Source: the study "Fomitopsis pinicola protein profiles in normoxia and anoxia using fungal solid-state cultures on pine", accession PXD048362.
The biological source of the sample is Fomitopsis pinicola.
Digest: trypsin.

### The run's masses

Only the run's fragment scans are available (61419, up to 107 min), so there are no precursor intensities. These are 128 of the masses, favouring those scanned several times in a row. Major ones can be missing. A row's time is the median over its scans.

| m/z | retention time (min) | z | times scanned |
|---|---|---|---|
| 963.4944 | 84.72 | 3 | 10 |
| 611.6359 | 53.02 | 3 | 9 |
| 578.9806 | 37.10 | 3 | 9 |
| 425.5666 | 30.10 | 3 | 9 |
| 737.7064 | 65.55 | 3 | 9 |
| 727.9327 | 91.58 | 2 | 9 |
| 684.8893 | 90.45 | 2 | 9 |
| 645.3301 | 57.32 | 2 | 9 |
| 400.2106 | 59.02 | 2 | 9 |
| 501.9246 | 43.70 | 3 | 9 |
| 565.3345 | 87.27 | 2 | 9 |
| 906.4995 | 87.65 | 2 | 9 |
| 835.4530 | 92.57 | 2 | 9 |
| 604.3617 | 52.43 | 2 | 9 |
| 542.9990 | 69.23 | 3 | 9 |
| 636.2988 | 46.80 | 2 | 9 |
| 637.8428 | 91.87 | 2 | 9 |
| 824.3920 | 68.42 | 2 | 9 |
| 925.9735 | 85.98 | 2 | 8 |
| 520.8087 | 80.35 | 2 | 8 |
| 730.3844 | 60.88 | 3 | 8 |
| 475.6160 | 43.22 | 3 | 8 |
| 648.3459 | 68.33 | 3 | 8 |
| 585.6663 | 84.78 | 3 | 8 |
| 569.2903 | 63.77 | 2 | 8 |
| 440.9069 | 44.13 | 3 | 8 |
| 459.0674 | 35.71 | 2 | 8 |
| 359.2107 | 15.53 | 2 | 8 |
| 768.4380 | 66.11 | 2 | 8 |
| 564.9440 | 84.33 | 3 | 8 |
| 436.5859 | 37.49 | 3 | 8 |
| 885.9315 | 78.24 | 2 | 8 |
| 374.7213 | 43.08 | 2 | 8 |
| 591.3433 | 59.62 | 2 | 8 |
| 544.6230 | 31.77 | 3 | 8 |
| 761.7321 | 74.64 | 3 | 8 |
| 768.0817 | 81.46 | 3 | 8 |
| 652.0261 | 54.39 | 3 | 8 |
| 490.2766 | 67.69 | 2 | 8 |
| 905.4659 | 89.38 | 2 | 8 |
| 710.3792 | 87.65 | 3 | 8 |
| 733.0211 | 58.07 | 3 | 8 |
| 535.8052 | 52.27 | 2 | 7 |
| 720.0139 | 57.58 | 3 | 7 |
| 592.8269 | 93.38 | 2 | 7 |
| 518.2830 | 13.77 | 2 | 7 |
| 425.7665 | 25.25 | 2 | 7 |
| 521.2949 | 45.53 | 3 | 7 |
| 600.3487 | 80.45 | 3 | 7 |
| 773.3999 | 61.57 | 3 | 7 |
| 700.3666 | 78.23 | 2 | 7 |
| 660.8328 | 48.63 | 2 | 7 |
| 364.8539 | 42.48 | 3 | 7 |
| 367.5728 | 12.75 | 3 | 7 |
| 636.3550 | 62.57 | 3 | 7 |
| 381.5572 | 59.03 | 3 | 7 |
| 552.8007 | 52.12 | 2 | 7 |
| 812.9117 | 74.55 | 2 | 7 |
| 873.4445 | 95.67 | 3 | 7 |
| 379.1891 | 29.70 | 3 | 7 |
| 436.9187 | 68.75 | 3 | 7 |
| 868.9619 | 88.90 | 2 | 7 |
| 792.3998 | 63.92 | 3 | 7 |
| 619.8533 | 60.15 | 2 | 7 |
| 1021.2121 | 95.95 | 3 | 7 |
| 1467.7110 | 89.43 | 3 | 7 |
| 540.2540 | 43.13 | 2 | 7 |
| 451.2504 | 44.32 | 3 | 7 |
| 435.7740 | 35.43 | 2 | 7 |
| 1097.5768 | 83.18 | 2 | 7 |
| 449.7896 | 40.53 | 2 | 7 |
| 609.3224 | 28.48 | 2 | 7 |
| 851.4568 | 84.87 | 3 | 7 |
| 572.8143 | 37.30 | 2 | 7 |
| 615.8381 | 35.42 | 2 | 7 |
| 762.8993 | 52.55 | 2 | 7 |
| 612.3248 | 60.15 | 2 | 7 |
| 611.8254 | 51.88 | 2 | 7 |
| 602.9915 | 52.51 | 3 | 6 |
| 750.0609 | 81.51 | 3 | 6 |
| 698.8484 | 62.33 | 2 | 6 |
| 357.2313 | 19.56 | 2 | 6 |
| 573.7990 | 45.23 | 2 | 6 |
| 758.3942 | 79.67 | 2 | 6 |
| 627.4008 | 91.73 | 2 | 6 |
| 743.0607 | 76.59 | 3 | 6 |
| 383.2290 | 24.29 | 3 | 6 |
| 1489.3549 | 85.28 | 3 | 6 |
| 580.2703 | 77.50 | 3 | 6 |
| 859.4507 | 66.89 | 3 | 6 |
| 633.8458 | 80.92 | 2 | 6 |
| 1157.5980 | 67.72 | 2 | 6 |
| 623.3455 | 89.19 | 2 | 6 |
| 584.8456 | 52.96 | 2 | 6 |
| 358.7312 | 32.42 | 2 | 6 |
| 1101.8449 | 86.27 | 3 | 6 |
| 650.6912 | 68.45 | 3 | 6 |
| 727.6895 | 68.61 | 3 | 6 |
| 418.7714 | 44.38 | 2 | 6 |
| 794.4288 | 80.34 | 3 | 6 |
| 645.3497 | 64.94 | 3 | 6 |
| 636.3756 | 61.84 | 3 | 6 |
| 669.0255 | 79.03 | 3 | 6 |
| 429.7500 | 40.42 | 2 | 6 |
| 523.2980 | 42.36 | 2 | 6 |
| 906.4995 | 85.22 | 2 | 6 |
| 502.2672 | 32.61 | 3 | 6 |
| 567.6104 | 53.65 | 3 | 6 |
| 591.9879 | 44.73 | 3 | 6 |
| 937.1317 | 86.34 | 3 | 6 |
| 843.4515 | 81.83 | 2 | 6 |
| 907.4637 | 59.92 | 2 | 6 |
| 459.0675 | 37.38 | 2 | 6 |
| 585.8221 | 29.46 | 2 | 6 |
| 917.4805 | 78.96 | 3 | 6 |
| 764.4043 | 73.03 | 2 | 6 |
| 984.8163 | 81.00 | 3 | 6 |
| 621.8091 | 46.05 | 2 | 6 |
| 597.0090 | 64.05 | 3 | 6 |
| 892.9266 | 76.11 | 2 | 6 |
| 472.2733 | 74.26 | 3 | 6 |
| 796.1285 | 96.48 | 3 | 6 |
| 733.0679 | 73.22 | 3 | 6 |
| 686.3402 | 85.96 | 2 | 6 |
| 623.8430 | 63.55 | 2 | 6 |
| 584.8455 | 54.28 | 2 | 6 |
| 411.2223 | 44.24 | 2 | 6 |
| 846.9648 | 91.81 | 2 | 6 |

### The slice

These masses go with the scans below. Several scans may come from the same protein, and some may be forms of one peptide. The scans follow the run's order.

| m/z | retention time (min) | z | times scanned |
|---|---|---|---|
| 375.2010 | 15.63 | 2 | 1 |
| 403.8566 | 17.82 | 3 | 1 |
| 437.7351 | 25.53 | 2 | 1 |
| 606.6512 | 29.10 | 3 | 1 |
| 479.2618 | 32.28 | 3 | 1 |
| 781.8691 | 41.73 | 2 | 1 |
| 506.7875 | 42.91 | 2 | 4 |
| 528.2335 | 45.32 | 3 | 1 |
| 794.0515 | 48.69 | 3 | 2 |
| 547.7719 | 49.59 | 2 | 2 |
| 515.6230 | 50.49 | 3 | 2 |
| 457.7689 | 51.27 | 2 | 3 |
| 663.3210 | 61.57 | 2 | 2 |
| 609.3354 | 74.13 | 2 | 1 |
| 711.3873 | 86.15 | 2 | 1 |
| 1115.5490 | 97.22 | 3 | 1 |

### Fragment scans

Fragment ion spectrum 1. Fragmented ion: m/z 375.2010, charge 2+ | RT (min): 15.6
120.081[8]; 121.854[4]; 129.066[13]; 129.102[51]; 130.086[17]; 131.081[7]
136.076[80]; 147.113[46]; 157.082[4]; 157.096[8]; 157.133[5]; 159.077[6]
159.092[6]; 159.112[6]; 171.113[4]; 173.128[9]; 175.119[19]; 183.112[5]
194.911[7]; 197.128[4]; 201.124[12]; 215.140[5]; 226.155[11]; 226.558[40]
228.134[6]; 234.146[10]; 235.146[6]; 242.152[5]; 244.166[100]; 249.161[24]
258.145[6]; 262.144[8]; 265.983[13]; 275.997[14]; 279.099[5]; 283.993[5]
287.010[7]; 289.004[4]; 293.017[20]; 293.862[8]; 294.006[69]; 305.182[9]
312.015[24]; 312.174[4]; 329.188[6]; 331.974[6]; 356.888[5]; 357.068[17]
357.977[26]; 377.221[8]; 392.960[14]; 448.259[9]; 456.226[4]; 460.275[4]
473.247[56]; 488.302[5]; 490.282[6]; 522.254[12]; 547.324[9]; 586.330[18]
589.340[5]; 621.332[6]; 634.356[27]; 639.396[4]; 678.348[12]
Fragment matches: no ion series assigned
Best candidate: none found

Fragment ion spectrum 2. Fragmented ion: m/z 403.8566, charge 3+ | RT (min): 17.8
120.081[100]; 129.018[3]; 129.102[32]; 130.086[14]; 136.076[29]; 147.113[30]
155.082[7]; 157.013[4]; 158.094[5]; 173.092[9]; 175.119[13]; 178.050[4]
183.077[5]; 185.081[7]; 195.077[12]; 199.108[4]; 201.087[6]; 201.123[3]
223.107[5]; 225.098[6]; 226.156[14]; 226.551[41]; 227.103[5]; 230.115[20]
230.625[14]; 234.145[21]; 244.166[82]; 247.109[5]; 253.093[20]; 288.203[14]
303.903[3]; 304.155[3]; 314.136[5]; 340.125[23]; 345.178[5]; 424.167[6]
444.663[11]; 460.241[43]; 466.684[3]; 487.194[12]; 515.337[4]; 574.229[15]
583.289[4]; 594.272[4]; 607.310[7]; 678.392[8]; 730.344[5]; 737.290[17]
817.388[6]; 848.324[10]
Fragment matches: y1 = 147.113, y2 = 244.166, y5 = 583.289, y6 = 730.344, y7 = 817.388, b2 = 230.115, y1-H2O = 129.102, y1-NH3 = 130.086, y2-H2O = 226.156, internal SHD = 340.125, internal FSHD = 487.194, imm(F) = 120.081, imm(Y) = 136.076
Best candidate: TQYSFSHDPK - confident
Source protein: C-1-tetrahydrofolate synthase, cytoplasmic (FOMPIDRAFT_1126251, S8DZW3, Fomitopsis schrenkii)

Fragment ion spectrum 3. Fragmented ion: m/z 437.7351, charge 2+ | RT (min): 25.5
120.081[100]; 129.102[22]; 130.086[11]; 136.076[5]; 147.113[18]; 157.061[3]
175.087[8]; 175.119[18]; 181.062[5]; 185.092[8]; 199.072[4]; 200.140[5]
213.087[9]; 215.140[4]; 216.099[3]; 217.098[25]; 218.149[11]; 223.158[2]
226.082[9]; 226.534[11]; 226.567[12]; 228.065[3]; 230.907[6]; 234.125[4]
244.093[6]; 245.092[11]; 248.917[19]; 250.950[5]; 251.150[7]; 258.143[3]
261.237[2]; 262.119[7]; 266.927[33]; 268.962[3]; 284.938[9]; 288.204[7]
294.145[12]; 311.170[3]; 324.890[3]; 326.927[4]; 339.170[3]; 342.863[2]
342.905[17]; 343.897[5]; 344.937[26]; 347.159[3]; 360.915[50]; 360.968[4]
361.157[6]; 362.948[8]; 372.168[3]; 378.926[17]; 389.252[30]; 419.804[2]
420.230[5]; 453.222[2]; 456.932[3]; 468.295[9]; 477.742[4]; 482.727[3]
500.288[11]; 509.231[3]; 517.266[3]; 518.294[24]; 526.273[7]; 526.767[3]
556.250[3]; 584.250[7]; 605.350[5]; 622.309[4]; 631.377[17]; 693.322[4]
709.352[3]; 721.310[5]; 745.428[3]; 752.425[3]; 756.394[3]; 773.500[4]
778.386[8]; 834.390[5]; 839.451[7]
Fragment matches: y1 = 175.119, y2 = 288.204, y3 = 389.252, y4 = 518.294, y5 = 631.377, y6 = 745.428, b2 = 244.093, y4-H2O = 500.288, b2-H2O = 226.082, b3-H2O = 339.170, a2 = 216.099
Best candidate: ENLETLR - confident
Source protein: C-1-tetrahydrofolate synthase, cytoplasmic (FOMPIDRAFT_1126251, S8DZW3, Fomitopsis schrenkii)
Apparently also in the isolation window: FNPDSFHHLAK [z=3] - y1 = 147.113, y2 = 218.149, b2 = 262.119, y4 = 468.295, y5 = 605.350, y6 = 752.425, y7 = 839.451

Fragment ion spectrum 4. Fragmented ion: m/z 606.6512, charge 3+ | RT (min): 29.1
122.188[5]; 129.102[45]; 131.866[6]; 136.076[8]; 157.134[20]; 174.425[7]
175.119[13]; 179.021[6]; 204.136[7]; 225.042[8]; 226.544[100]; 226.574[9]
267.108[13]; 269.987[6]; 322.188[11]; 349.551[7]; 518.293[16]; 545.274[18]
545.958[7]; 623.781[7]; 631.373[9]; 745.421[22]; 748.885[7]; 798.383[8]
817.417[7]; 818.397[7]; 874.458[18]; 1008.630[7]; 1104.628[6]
Relative to scan 3, this peptide measures about 943.48 Da heavier. The peaks in common include scan 3's y1, y4, y5 and y6.
Fragment matches: y1 = 175.119, y4 = 518.293, y5 = 631.373, y6 = 745.421, y7 = 874.458, y12 2+ = 748.885, y13 2+ = 817.417, y13 3+ = 545.274, b3 = 322.188, b7-H2O = 798.383, a2 = 157.134, imm(Y) = 136.076
Best candidate: ALHETYTKENLETLR - confident
Source protein: C-1-tetrahydrofolate synthase, cytoplasmic (FOMPIDRAFT_1126251, S8DZW3, Fomitopsis schrenkii)

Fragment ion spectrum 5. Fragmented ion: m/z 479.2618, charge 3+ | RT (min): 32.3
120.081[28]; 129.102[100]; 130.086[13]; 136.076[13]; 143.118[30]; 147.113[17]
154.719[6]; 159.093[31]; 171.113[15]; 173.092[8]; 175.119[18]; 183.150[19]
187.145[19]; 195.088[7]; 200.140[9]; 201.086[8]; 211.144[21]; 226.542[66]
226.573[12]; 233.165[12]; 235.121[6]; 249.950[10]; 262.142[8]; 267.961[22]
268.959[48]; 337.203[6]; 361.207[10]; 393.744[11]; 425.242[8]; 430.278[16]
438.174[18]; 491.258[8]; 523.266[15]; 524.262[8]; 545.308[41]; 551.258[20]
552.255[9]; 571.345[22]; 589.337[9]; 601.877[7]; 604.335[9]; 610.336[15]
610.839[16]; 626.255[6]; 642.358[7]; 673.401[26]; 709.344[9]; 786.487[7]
Fragment matches: y1 = 147.113, y2 = 262.142, y3 = 361.207, y5 = 571.345, b2 = 195.088, b4 = 438.174, b5 = 551.258, y1-H2O = 129.102, y1-NH3 = 130.086, a5 = 523.266, imm(W) = 159.093
Best candidate: HGENIWKPIVDK - probable
Source protein: Dienelactone hydrolase domain-containing protein (FOMPIDRAFT_97218, S8E9J1, Fomitopsis schrenkii)

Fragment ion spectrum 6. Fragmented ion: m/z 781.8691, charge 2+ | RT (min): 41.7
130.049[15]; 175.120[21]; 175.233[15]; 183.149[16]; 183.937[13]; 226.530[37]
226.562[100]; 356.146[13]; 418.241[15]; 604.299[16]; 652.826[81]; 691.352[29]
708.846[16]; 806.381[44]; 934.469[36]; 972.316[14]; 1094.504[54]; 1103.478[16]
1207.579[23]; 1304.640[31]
Fragment matches: y1 = 175.120, y4 = 418.241, y6 = 691.352, y7 = 806.381, y8 = 934.469, y9 = 1094.504, y10 = 1207.579, y10 2+ = 604.299, y11 = 1304.640, y11 2+ = 652.826, b1 = 130.049, b3 = 356.146
Best candidate: [+42.0106]-SEPLC[+57.0215]KDC[+57.0215]ISGVR - confident
Source protein: Dienelactone hydrolase domain-containing protein (FOMPIDRAFT_97218, S8E9J1, Fomitopsis schrenkii)

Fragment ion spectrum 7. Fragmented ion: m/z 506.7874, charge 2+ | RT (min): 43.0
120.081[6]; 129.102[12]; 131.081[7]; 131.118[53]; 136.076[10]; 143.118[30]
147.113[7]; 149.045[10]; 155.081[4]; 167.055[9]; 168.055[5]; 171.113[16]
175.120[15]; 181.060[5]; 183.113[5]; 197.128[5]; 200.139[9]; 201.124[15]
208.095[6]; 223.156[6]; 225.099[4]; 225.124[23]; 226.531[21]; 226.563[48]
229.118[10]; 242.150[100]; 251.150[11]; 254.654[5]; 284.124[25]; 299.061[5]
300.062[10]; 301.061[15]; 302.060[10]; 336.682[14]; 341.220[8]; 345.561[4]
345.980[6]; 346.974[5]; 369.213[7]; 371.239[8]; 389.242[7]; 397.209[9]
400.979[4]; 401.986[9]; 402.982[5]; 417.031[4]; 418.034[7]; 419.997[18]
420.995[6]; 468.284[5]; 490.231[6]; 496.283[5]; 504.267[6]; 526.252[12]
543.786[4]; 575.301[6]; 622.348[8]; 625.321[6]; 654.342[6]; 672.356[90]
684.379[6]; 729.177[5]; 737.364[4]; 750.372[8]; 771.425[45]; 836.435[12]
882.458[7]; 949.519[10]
Fragment matches: y1 = 147.113, y3 = 389.242, y4 = 504.267, y5 = 575.301, y6 = 672.356, y6 2+ = 336.682, y7 = 771.425, b2 = 242.150, b3 = 341.220, y1-H2O = 129.102, y6-H2O = 654.342, y8-NH3 = 882.458, b2-NH3 = 225.124, internal PAD = 284.124, internal PADL = 397.209, internal PADLE = 526.252
Best candidate: LQVPADLEK - confident
Source protein: Dienelactone hydrolase domain-containing protein (FOMPIDRAFT_97218, S8E9J1, Fomitopsis schrenkii)

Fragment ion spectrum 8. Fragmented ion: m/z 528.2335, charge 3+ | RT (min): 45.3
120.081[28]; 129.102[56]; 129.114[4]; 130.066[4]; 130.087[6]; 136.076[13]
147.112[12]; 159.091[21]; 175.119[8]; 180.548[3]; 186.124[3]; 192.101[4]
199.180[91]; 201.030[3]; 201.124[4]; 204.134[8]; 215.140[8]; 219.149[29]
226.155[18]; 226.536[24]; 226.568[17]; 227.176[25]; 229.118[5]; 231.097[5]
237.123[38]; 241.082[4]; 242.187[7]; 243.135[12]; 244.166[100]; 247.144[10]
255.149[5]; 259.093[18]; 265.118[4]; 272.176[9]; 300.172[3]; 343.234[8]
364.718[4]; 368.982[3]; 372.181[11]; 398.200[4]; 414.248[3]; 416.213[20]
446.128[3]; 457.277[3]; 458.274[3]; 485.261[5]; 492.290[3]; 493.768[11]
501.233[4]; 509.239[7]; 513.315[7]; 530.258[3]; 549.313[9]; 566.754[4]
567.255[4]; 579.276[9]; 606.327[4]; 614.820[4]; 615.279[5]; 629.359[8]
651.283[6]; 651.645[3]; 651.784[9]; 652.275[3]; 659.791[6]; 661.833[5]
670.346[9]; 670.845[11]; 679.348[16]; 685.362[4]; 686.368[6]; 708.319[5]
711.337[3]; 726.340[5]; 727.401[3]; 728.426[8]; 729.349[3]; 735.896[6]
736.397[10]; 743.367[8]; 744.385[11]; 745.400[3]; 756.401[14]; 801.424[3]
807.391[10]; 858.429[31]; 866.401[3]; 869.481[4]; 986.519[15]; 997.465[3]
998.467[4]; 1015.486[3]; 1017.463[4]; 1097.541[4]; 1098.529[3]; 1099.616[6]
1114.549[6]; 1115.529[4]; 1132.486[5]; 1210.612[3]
Fragment matches: y1 = 175.119, y4 = 492.290, y5 = 549.313, y6 = 686.368, y9 = 1017.463, y9 2+ = 509.239, y10 = 1132.486, y10 2+ = 566.754, y11 2+ = 659.791, b2 = 265.118, y11-NH3 2+ = 651.283, a2 = 237.123, imm(F) = 120.081, imm(R) = 129.114, imm(Y) = 136.076, imm(W) = 159.091, y10 2+ iso1 = 567.255, y11-NH3 2+ iso1 = 651.784
Best candidate: TYWDGC[+57.0215]NHGFAVR - confident
Source protein: Dienelactone hydrolase domain-containing protein (FOMPIDRAFT_97218, S8E9J1, Fomitopsis schrenkii)
Apparently also in the isolation window: LLEELKNDTANVPK [z=3] - y1 = 147.112, b2 = 227.176, y2 = 244.166, y3 = 343.234, y4 = 457.277, b4 = 485.261, y6 = 629.359, y7 = 744.385, y8 = 858.429, y9 = 986.519, y10 = 1099.616

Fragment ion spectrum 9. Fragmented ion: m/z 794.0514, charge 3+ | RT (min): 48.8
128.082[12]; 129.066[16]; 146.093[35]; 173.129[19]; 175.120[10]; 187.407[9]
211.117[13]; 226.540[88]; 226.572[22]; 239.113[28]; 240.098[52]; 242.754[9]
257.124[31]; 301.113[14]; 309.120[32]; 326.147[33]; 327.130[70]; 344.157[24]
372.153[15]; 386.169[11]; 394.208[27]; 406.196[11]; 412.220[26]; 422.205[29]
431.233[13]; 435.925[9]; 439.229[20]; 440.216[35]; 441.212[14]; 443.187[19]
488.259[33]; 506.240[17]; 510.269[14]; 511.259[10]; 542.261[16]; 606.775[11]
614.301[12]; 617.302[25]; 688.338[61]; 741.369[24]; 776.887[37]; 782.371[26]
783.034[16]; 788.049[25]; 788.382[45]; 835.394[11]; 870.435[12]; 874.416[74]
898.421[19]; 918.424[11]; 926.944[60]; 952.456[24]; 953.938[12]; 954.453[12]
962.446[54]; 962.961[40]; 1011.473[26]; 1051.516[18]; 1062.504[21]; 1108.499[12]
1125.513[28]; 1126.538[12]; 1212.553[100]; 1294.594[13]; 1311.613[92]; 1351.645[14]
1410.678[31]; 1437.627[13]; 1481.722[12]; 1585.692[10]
Fragment matches: y1 = 175.120, y5 = 431.233, y6 = 488.259, y7 = 617.302, y8 = 688.338, y9 = 874.416, y10 = 1011.473, y10 2+ = 506.240, y11 = 1125.513, y12 = 1212.553, y12 2+ = 606.775, y13 = 1311.613, y14 = 1410.678, y15 = 1481.722, y15 2+ = 741.369, y16 2+ = 776.887, y19 2+ = 898.421, y20 2+ = 926.944, y21 2+ = 962.446, y23 2+ = 1062.504, y24 2+ = 1126.538, b2 = 257.124, b3 = 344.157, y11-NH3 = 1108.499, y13-NH3 = 1294.594, y20-NH3 2+ = 918.424, y21-NH3 2+ = 953.938, b2-H2O = 239.113, b2-NH3 = 240.098, b3-H2O = 326.147, b3-NH3 = 327.130, b4-H2O = 439.229, b4-NH3 = 440.216, b5-H2O = 510.269, b5-NH3 = 511.259, b11-H2O = 952.456, b12-H2O = 1051.516, b15-H2O = 1351.645, precursor-H2O 3+ = 788.049, precursor-NH3 3+ = 788.382, internal AG = 129.066, internal GGAD = 301.113
Best candidate: QQSLAGGADAAVVSNHWAEGGAGAR - confident
Source protein: C-1-tetrahydrofolate synthase, cytoplasmic (FOMPIDRAFT_1126251, S8DZW3, Fomitopsis schrenkii)

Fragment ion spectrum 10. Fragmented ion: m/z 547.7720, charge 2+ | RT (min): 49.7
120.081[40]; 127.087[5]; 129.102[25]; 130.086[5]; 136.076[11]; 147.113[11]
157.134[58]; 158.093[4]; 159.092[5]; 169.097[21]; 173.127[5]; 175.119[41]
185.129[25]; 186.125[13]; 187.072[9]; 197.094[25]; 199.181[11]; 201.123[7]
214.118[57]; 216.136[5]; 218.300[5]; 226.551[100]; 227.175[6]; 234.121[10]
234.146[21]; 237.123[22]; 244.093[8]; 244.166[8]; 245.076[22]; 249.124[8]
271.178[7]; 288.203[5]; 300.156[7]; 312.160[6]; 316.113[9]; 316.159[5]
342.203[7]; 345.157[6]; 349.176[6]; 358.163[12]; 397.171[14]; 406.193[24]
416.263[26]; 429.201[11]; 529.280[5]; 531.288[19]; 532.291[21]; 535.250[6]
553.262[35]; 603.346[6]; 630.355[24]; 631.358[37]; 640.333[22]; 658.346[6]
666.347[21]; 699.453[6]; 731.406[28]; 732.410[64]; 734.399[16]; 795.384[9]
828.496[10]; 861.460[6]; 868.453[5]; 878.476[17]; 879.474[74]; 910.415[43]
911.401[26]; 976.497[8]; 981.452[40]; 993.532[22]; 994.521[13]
Fragment matches: y1 = 147.113, y2 = 234.146, y3 = 349.176, y4 = 406.193, y5 = 553.262, y6 = 666.347, y7 = 795.384, y8 = 910.415, y9 = 981.452, b2 = 185.129, b3 = 300.156, b4 = 429.201, y1-H2O = 129.102, y1-NH3 = 130.086, y2-H2O = 216.136, y5-H2O = 535.250, a2 = 157.134, internal ADE = 316.113, internal DEL = 358.163, imm(F) = 120.081
Best candidate: IADELFGDSK - confident
Source protein: Dienelactone hydrolase domain-containing protein (FOMPIDRAFT_97218, S8E9J1, Fomitopsis schrenkii)
Apparently also in the isolation window: VNFTVDQIR [z=2] - y1 = 175.119, b2 = 214.118, y2 = 288.203, y3 = 416.263, y4 = 531.288, y5 = 630.355, y6 = 731.406, y7 = 878.476

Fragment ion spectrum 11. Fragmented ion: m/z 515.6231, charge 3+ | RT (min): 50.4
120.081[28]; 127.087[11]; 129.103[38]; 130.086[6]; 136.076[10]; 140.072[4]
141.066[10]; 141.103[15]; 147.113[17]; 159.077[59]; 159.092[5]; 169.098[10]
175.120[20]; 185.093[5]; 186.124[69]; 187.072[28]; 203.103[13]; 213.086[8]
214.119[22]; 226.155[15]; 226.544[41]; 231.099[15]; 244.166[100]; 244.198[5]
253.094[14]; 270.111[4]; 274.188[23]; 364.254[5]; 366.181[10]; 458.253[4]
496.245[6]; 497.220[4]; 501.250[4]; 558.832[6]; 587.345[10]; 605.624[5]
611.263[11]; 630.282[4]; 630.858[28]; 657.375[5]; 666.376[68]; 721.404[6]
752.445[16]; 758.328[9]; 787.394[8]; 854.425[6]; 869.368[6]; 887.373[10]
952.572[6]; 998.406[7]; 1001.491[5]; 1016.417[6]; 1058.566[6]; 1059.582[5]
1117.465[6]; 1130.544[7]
Fragment matches: y1 = 175.120, y2 = 274.188, y9 2+ = 558.832, y10 2+ = 587.345, y11 2+ = 630.858, y12 2+ = 666.376, b2 = 214.119, y6-NH3 = 752.445, y12-H2O 2+ = 657.375, a2 = 186.124, imm(F) = 120.081
Best candidate: NVASGFTVPIREVR - probable
Source protein: C-1-tetrahydrofolate synthase, cytoplasmic (FOMPIDRAFT_1126251, S8DZW3, Fomitopsis schrenkii)

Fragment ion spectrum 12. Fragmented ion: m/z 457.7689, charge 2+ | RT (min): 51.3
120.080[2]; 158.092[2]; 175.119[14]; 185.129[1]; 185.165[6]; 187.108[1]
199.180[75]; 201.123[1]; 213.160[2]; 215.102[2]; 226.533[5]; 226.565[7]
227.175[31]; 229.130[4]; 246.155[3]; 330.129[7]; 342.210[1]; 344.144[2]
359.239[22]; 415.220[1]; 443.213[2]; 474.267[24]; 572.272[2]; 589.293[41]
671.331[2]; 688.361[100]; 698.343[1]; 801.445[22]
Fragment matches: y1 = 175.119, y2 = 246.155, y3 = 359.239, y4 = 474.267, y5 = 589.293, y6 = 688.361, y7 = 801.445, b2 = 227.175, y1-NH3 = 158.092, y2-NH3 = 229.130, y3-NH3 = 342.210, y5-NH3 = 572.272, y6-NH3 = 671.331, a2 = 199.180, internal IA = 185.129, internal LV-CO = 185.165, internal VD-CO = 187.108, internal LV = 213.160, internal VD = 215.102, internal VDD = 330.129, internal DDI = 344.144, internal LVDD = 443.213
Best candidate: LLVDDIAR - confident
Source protein: Dienelactone hydrolase domain-containing protein (FOMPIDRAFT_97218, S8E9J1, Fomitopsis schrenkii)

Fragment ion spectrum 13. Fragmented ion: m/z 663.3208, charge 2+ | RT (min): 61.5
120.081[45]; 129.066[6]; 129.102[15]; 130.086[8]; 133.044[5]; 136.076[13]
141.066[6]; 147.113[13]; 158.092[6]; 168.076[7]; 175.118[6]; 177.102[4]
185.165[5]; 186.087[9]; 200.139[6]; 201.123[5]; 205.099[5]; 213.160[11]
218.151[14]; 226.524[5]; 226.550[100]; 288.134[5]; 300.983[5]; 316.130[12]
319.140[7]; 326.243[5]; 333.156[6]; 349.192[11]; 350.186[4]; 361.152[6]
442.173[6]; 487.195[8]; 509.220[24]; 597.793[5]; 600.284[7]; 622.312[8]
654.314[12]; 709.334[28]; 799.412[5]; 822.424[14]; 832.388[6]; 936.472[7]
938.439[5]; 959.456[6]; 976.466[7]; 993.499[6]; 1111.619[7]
Fragment matches: y1 = 147.113, y2 = 218.151, y3 = 349.192, y4 = 509.220, y5 = 622.312, y6 = 709.334, y7 = 822.424, y8 = 936.472, y9 = 993.499, b2 = 186.087, b3 = 333.156, y1-H2O = 129.102, y1-NH3 = 130.086, y2-H2O = 200.139, y2-NH3 = 201.123, y9-NH3 = 976.466, b2-H2O = 168.076, b3-NH3 = 316.130, b5-NH3 = 487.195, b6-NH3 = 600.284, b8-H2O = 799.412, b9-H2O = 959.456, a2 = 158.092, precursor-H2O 2+ = 654.314, internal GF-CO = 177.102, internal GF = 205.099, internal FGN = 319.140, internal SIC[+57.0215] = 361.152, imm(F) = 120.081, imm(C(cam)) = 133.044
Best candidate: QGFGNLSIC[+57.0215]MAK - confident
Source protein: C-1-tetrahydrofolate synthase, cytoplasmic (FOMPIDRAFT_1126251, S8DZW3, Fomitopsis schrenkii)

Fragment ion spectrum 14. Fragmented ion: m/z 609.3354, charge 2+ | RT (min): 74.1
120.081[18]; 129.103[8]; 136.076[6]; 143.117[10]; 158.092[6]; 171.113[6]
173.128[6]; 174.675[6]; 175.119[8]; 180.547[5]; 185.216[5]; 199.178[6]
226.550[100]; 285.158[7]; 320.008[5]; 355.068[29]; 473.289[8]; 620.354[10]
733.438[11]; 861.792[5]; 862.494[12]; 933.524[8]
Fragment matches: y1 = 175.119, y4 = 473.289, y5 = 620.354, y6 = 733.438, y7 = 862.494, y8 = 933.524, b2 = 171.113, b3 = 285.158, y1-NH3 = 158.092, a2 = 143.117, imm(F) = 120.081
Best candidate: GLNAEIFNLAR - confident
Source protein: Uncharacterized protein (FOMPIDRAFT_88025, S8FR38, Fomitopsis schrenkii)

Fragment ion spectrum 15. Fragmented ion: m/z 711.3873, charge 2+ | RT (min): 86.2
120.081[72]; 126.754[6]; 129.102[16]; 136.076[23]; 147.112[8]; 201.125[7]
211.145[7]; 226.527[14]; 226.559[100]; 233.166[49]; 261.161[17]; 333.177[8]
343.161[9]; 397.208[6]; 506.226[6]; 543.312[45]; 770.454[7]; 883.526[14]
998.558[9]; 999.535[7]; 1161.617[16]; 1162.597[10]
Fragment matches: y1 = 147.112, y3 = 333.177, y5 = 543.312, y7 = 770.454, y8 = 883.526, y9 = 998.558, y10 = 1161.617, b2 = 261.161, y1-H2O = 129.102, a2 = 233.166, internal IP = 211.145, internal DLN = 343.161, internal PIAD = 397.208, internal YDLN = 506.226, imm(F) = 120.081, imm(Y) = 136.076
Best candidate: FIYDLNIPIADK - possible / FLYDLNIPIADK - possible
Source protein: C-1-tetrahydrofolate synthase, cytoplasmic (FOMPIDRAFT_1126251, S8DZW3, Fomitopsis schrenkii)

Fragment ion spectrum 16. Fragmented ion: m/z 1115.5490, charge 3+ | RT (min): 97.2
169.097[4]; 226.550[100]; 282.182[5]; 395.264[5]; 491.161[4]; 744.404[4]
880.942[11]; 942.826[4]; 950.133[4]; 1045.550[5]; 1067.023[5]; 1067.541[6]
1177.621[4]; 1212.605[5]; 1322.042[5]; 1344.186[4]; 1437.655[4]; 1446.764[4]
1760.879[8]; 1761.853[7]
Fragment matches: y16 = 1760.879, y16 2+ = 880.942, y19 2+ = 1067.023, b2 = 169.097, b3 = 282.182, b4 = 395.264, b11 = 1212.605, b16-NH3 = 1761.853
Best candidate: APLLINSC[+57.0215]EVDPQFPPESQKIADELFGDSK - possible
Source protein: Dienelactone hydrolase domain-containing protein (FOMPIDRAFT_97218, S8E9J1, Fomitopsis schrenkii), if the peptide is right

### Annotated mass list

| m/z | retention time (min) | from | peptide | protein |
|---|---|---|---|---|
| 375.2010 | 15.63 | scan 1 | unassigned | - |
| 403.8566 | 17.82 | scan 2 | TQYSFSHDPK | C-1-tetrahydrofolate synthase, cytoplasmic (S8DZW3) |
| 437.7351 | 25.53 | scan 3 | ENLETLR | C-1-tetrahydrofolate synthase, cytoplasmic (S8DZW3) |
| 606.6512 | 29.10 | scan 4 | ALHETYTKENLETLR | C-1-tetrahydrofolate synthase, cytoplasmic (S8DZW3) |
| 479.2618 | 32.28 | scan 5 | HGENIWKPIVDK | Dienelactone hydrolase domain-containing protein (S8E9J1) |
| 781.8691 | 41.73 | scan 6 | [+42.0106]-SEPLC[+57.0215]KDC[+57.0215]ISGVR | Dienelactone hydrolase domain-containing protein (S8E9J1) |
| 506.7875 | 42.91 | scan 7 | LQVPADLEK | Dienelactone hydrolase domain-containing protein (S8E9J1) |
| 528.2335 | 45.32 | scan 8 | TYWDGC[+57.0215]NHGFAVR | Dienelactone hydrolase domain-containing protein (S8E9J1) |
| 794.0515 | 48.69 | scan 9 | QQSLAGGADAAVVSNHWAEGGAGAR | C-1-tetrahydrofolate synthase, cytoplasmic (S8DZW3) |
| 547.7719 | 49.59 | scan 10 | IADELFGDSK | Dienelactone hydrolase domain-containing protein (S8E9J1) |
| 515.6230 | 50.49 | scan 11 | NVASGFTVPIREVR | C-1-tetrahydrofolate synthase, cytoplasmic (S8DZW3) |
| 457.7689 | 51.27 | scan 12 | LLVDDIAR | Dienelactone hydrolase domain-containing protein (S8E9J1) |
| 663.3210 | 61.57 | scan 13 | QGFGNLSIC[+57.0215]MAK | C-1-tetrahydrofolate synthase, cytoplasmic (S8DZW3) |
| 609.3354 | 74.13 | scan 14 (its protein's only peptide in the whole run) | GLNAEIFNLAR | Uncharacterized protein (S8FR38) (rests on one peptide) |
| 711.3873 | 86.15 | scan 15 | FIYDLNIPIADK (I or L uncertain) | C-1-tetrahydrofolate synthase, cytoplasmic (S8DZW3) |
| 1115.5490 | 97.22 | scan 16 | APLLINSC[+57.0215]EVDPQFPPESQKIADELFGDSK (uncertain) | Dienelactone hydrolase domain-containing protein (S8E9J1), if the peptide is right |

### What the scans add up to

- Scans 2, 3, 4, 9, 11, 13 and 15: 7 peptides of C-1-tetrahydrofolate synthase, cytoplasmic (FOMPIDRAFT_1126251, S8DZW3, Fomitopsis schrenkii). These scans cover residues 729-743, 783-807, 825-836, 866-887 and 890-903 of its 946 residues.
- Scans 5, 6, 7, 8, 10 and 12: 6 peptides of Dienelactone hydrolase domain-containing protein (FOMPIDRAFT_97218, S8E9J1, Fomitopsis schrenkii). These scans cover residues 2-14, 62-69, 107-118, 163-171, 198-207 and 215-227 of its 254 residues. Scan 16 may belong here too.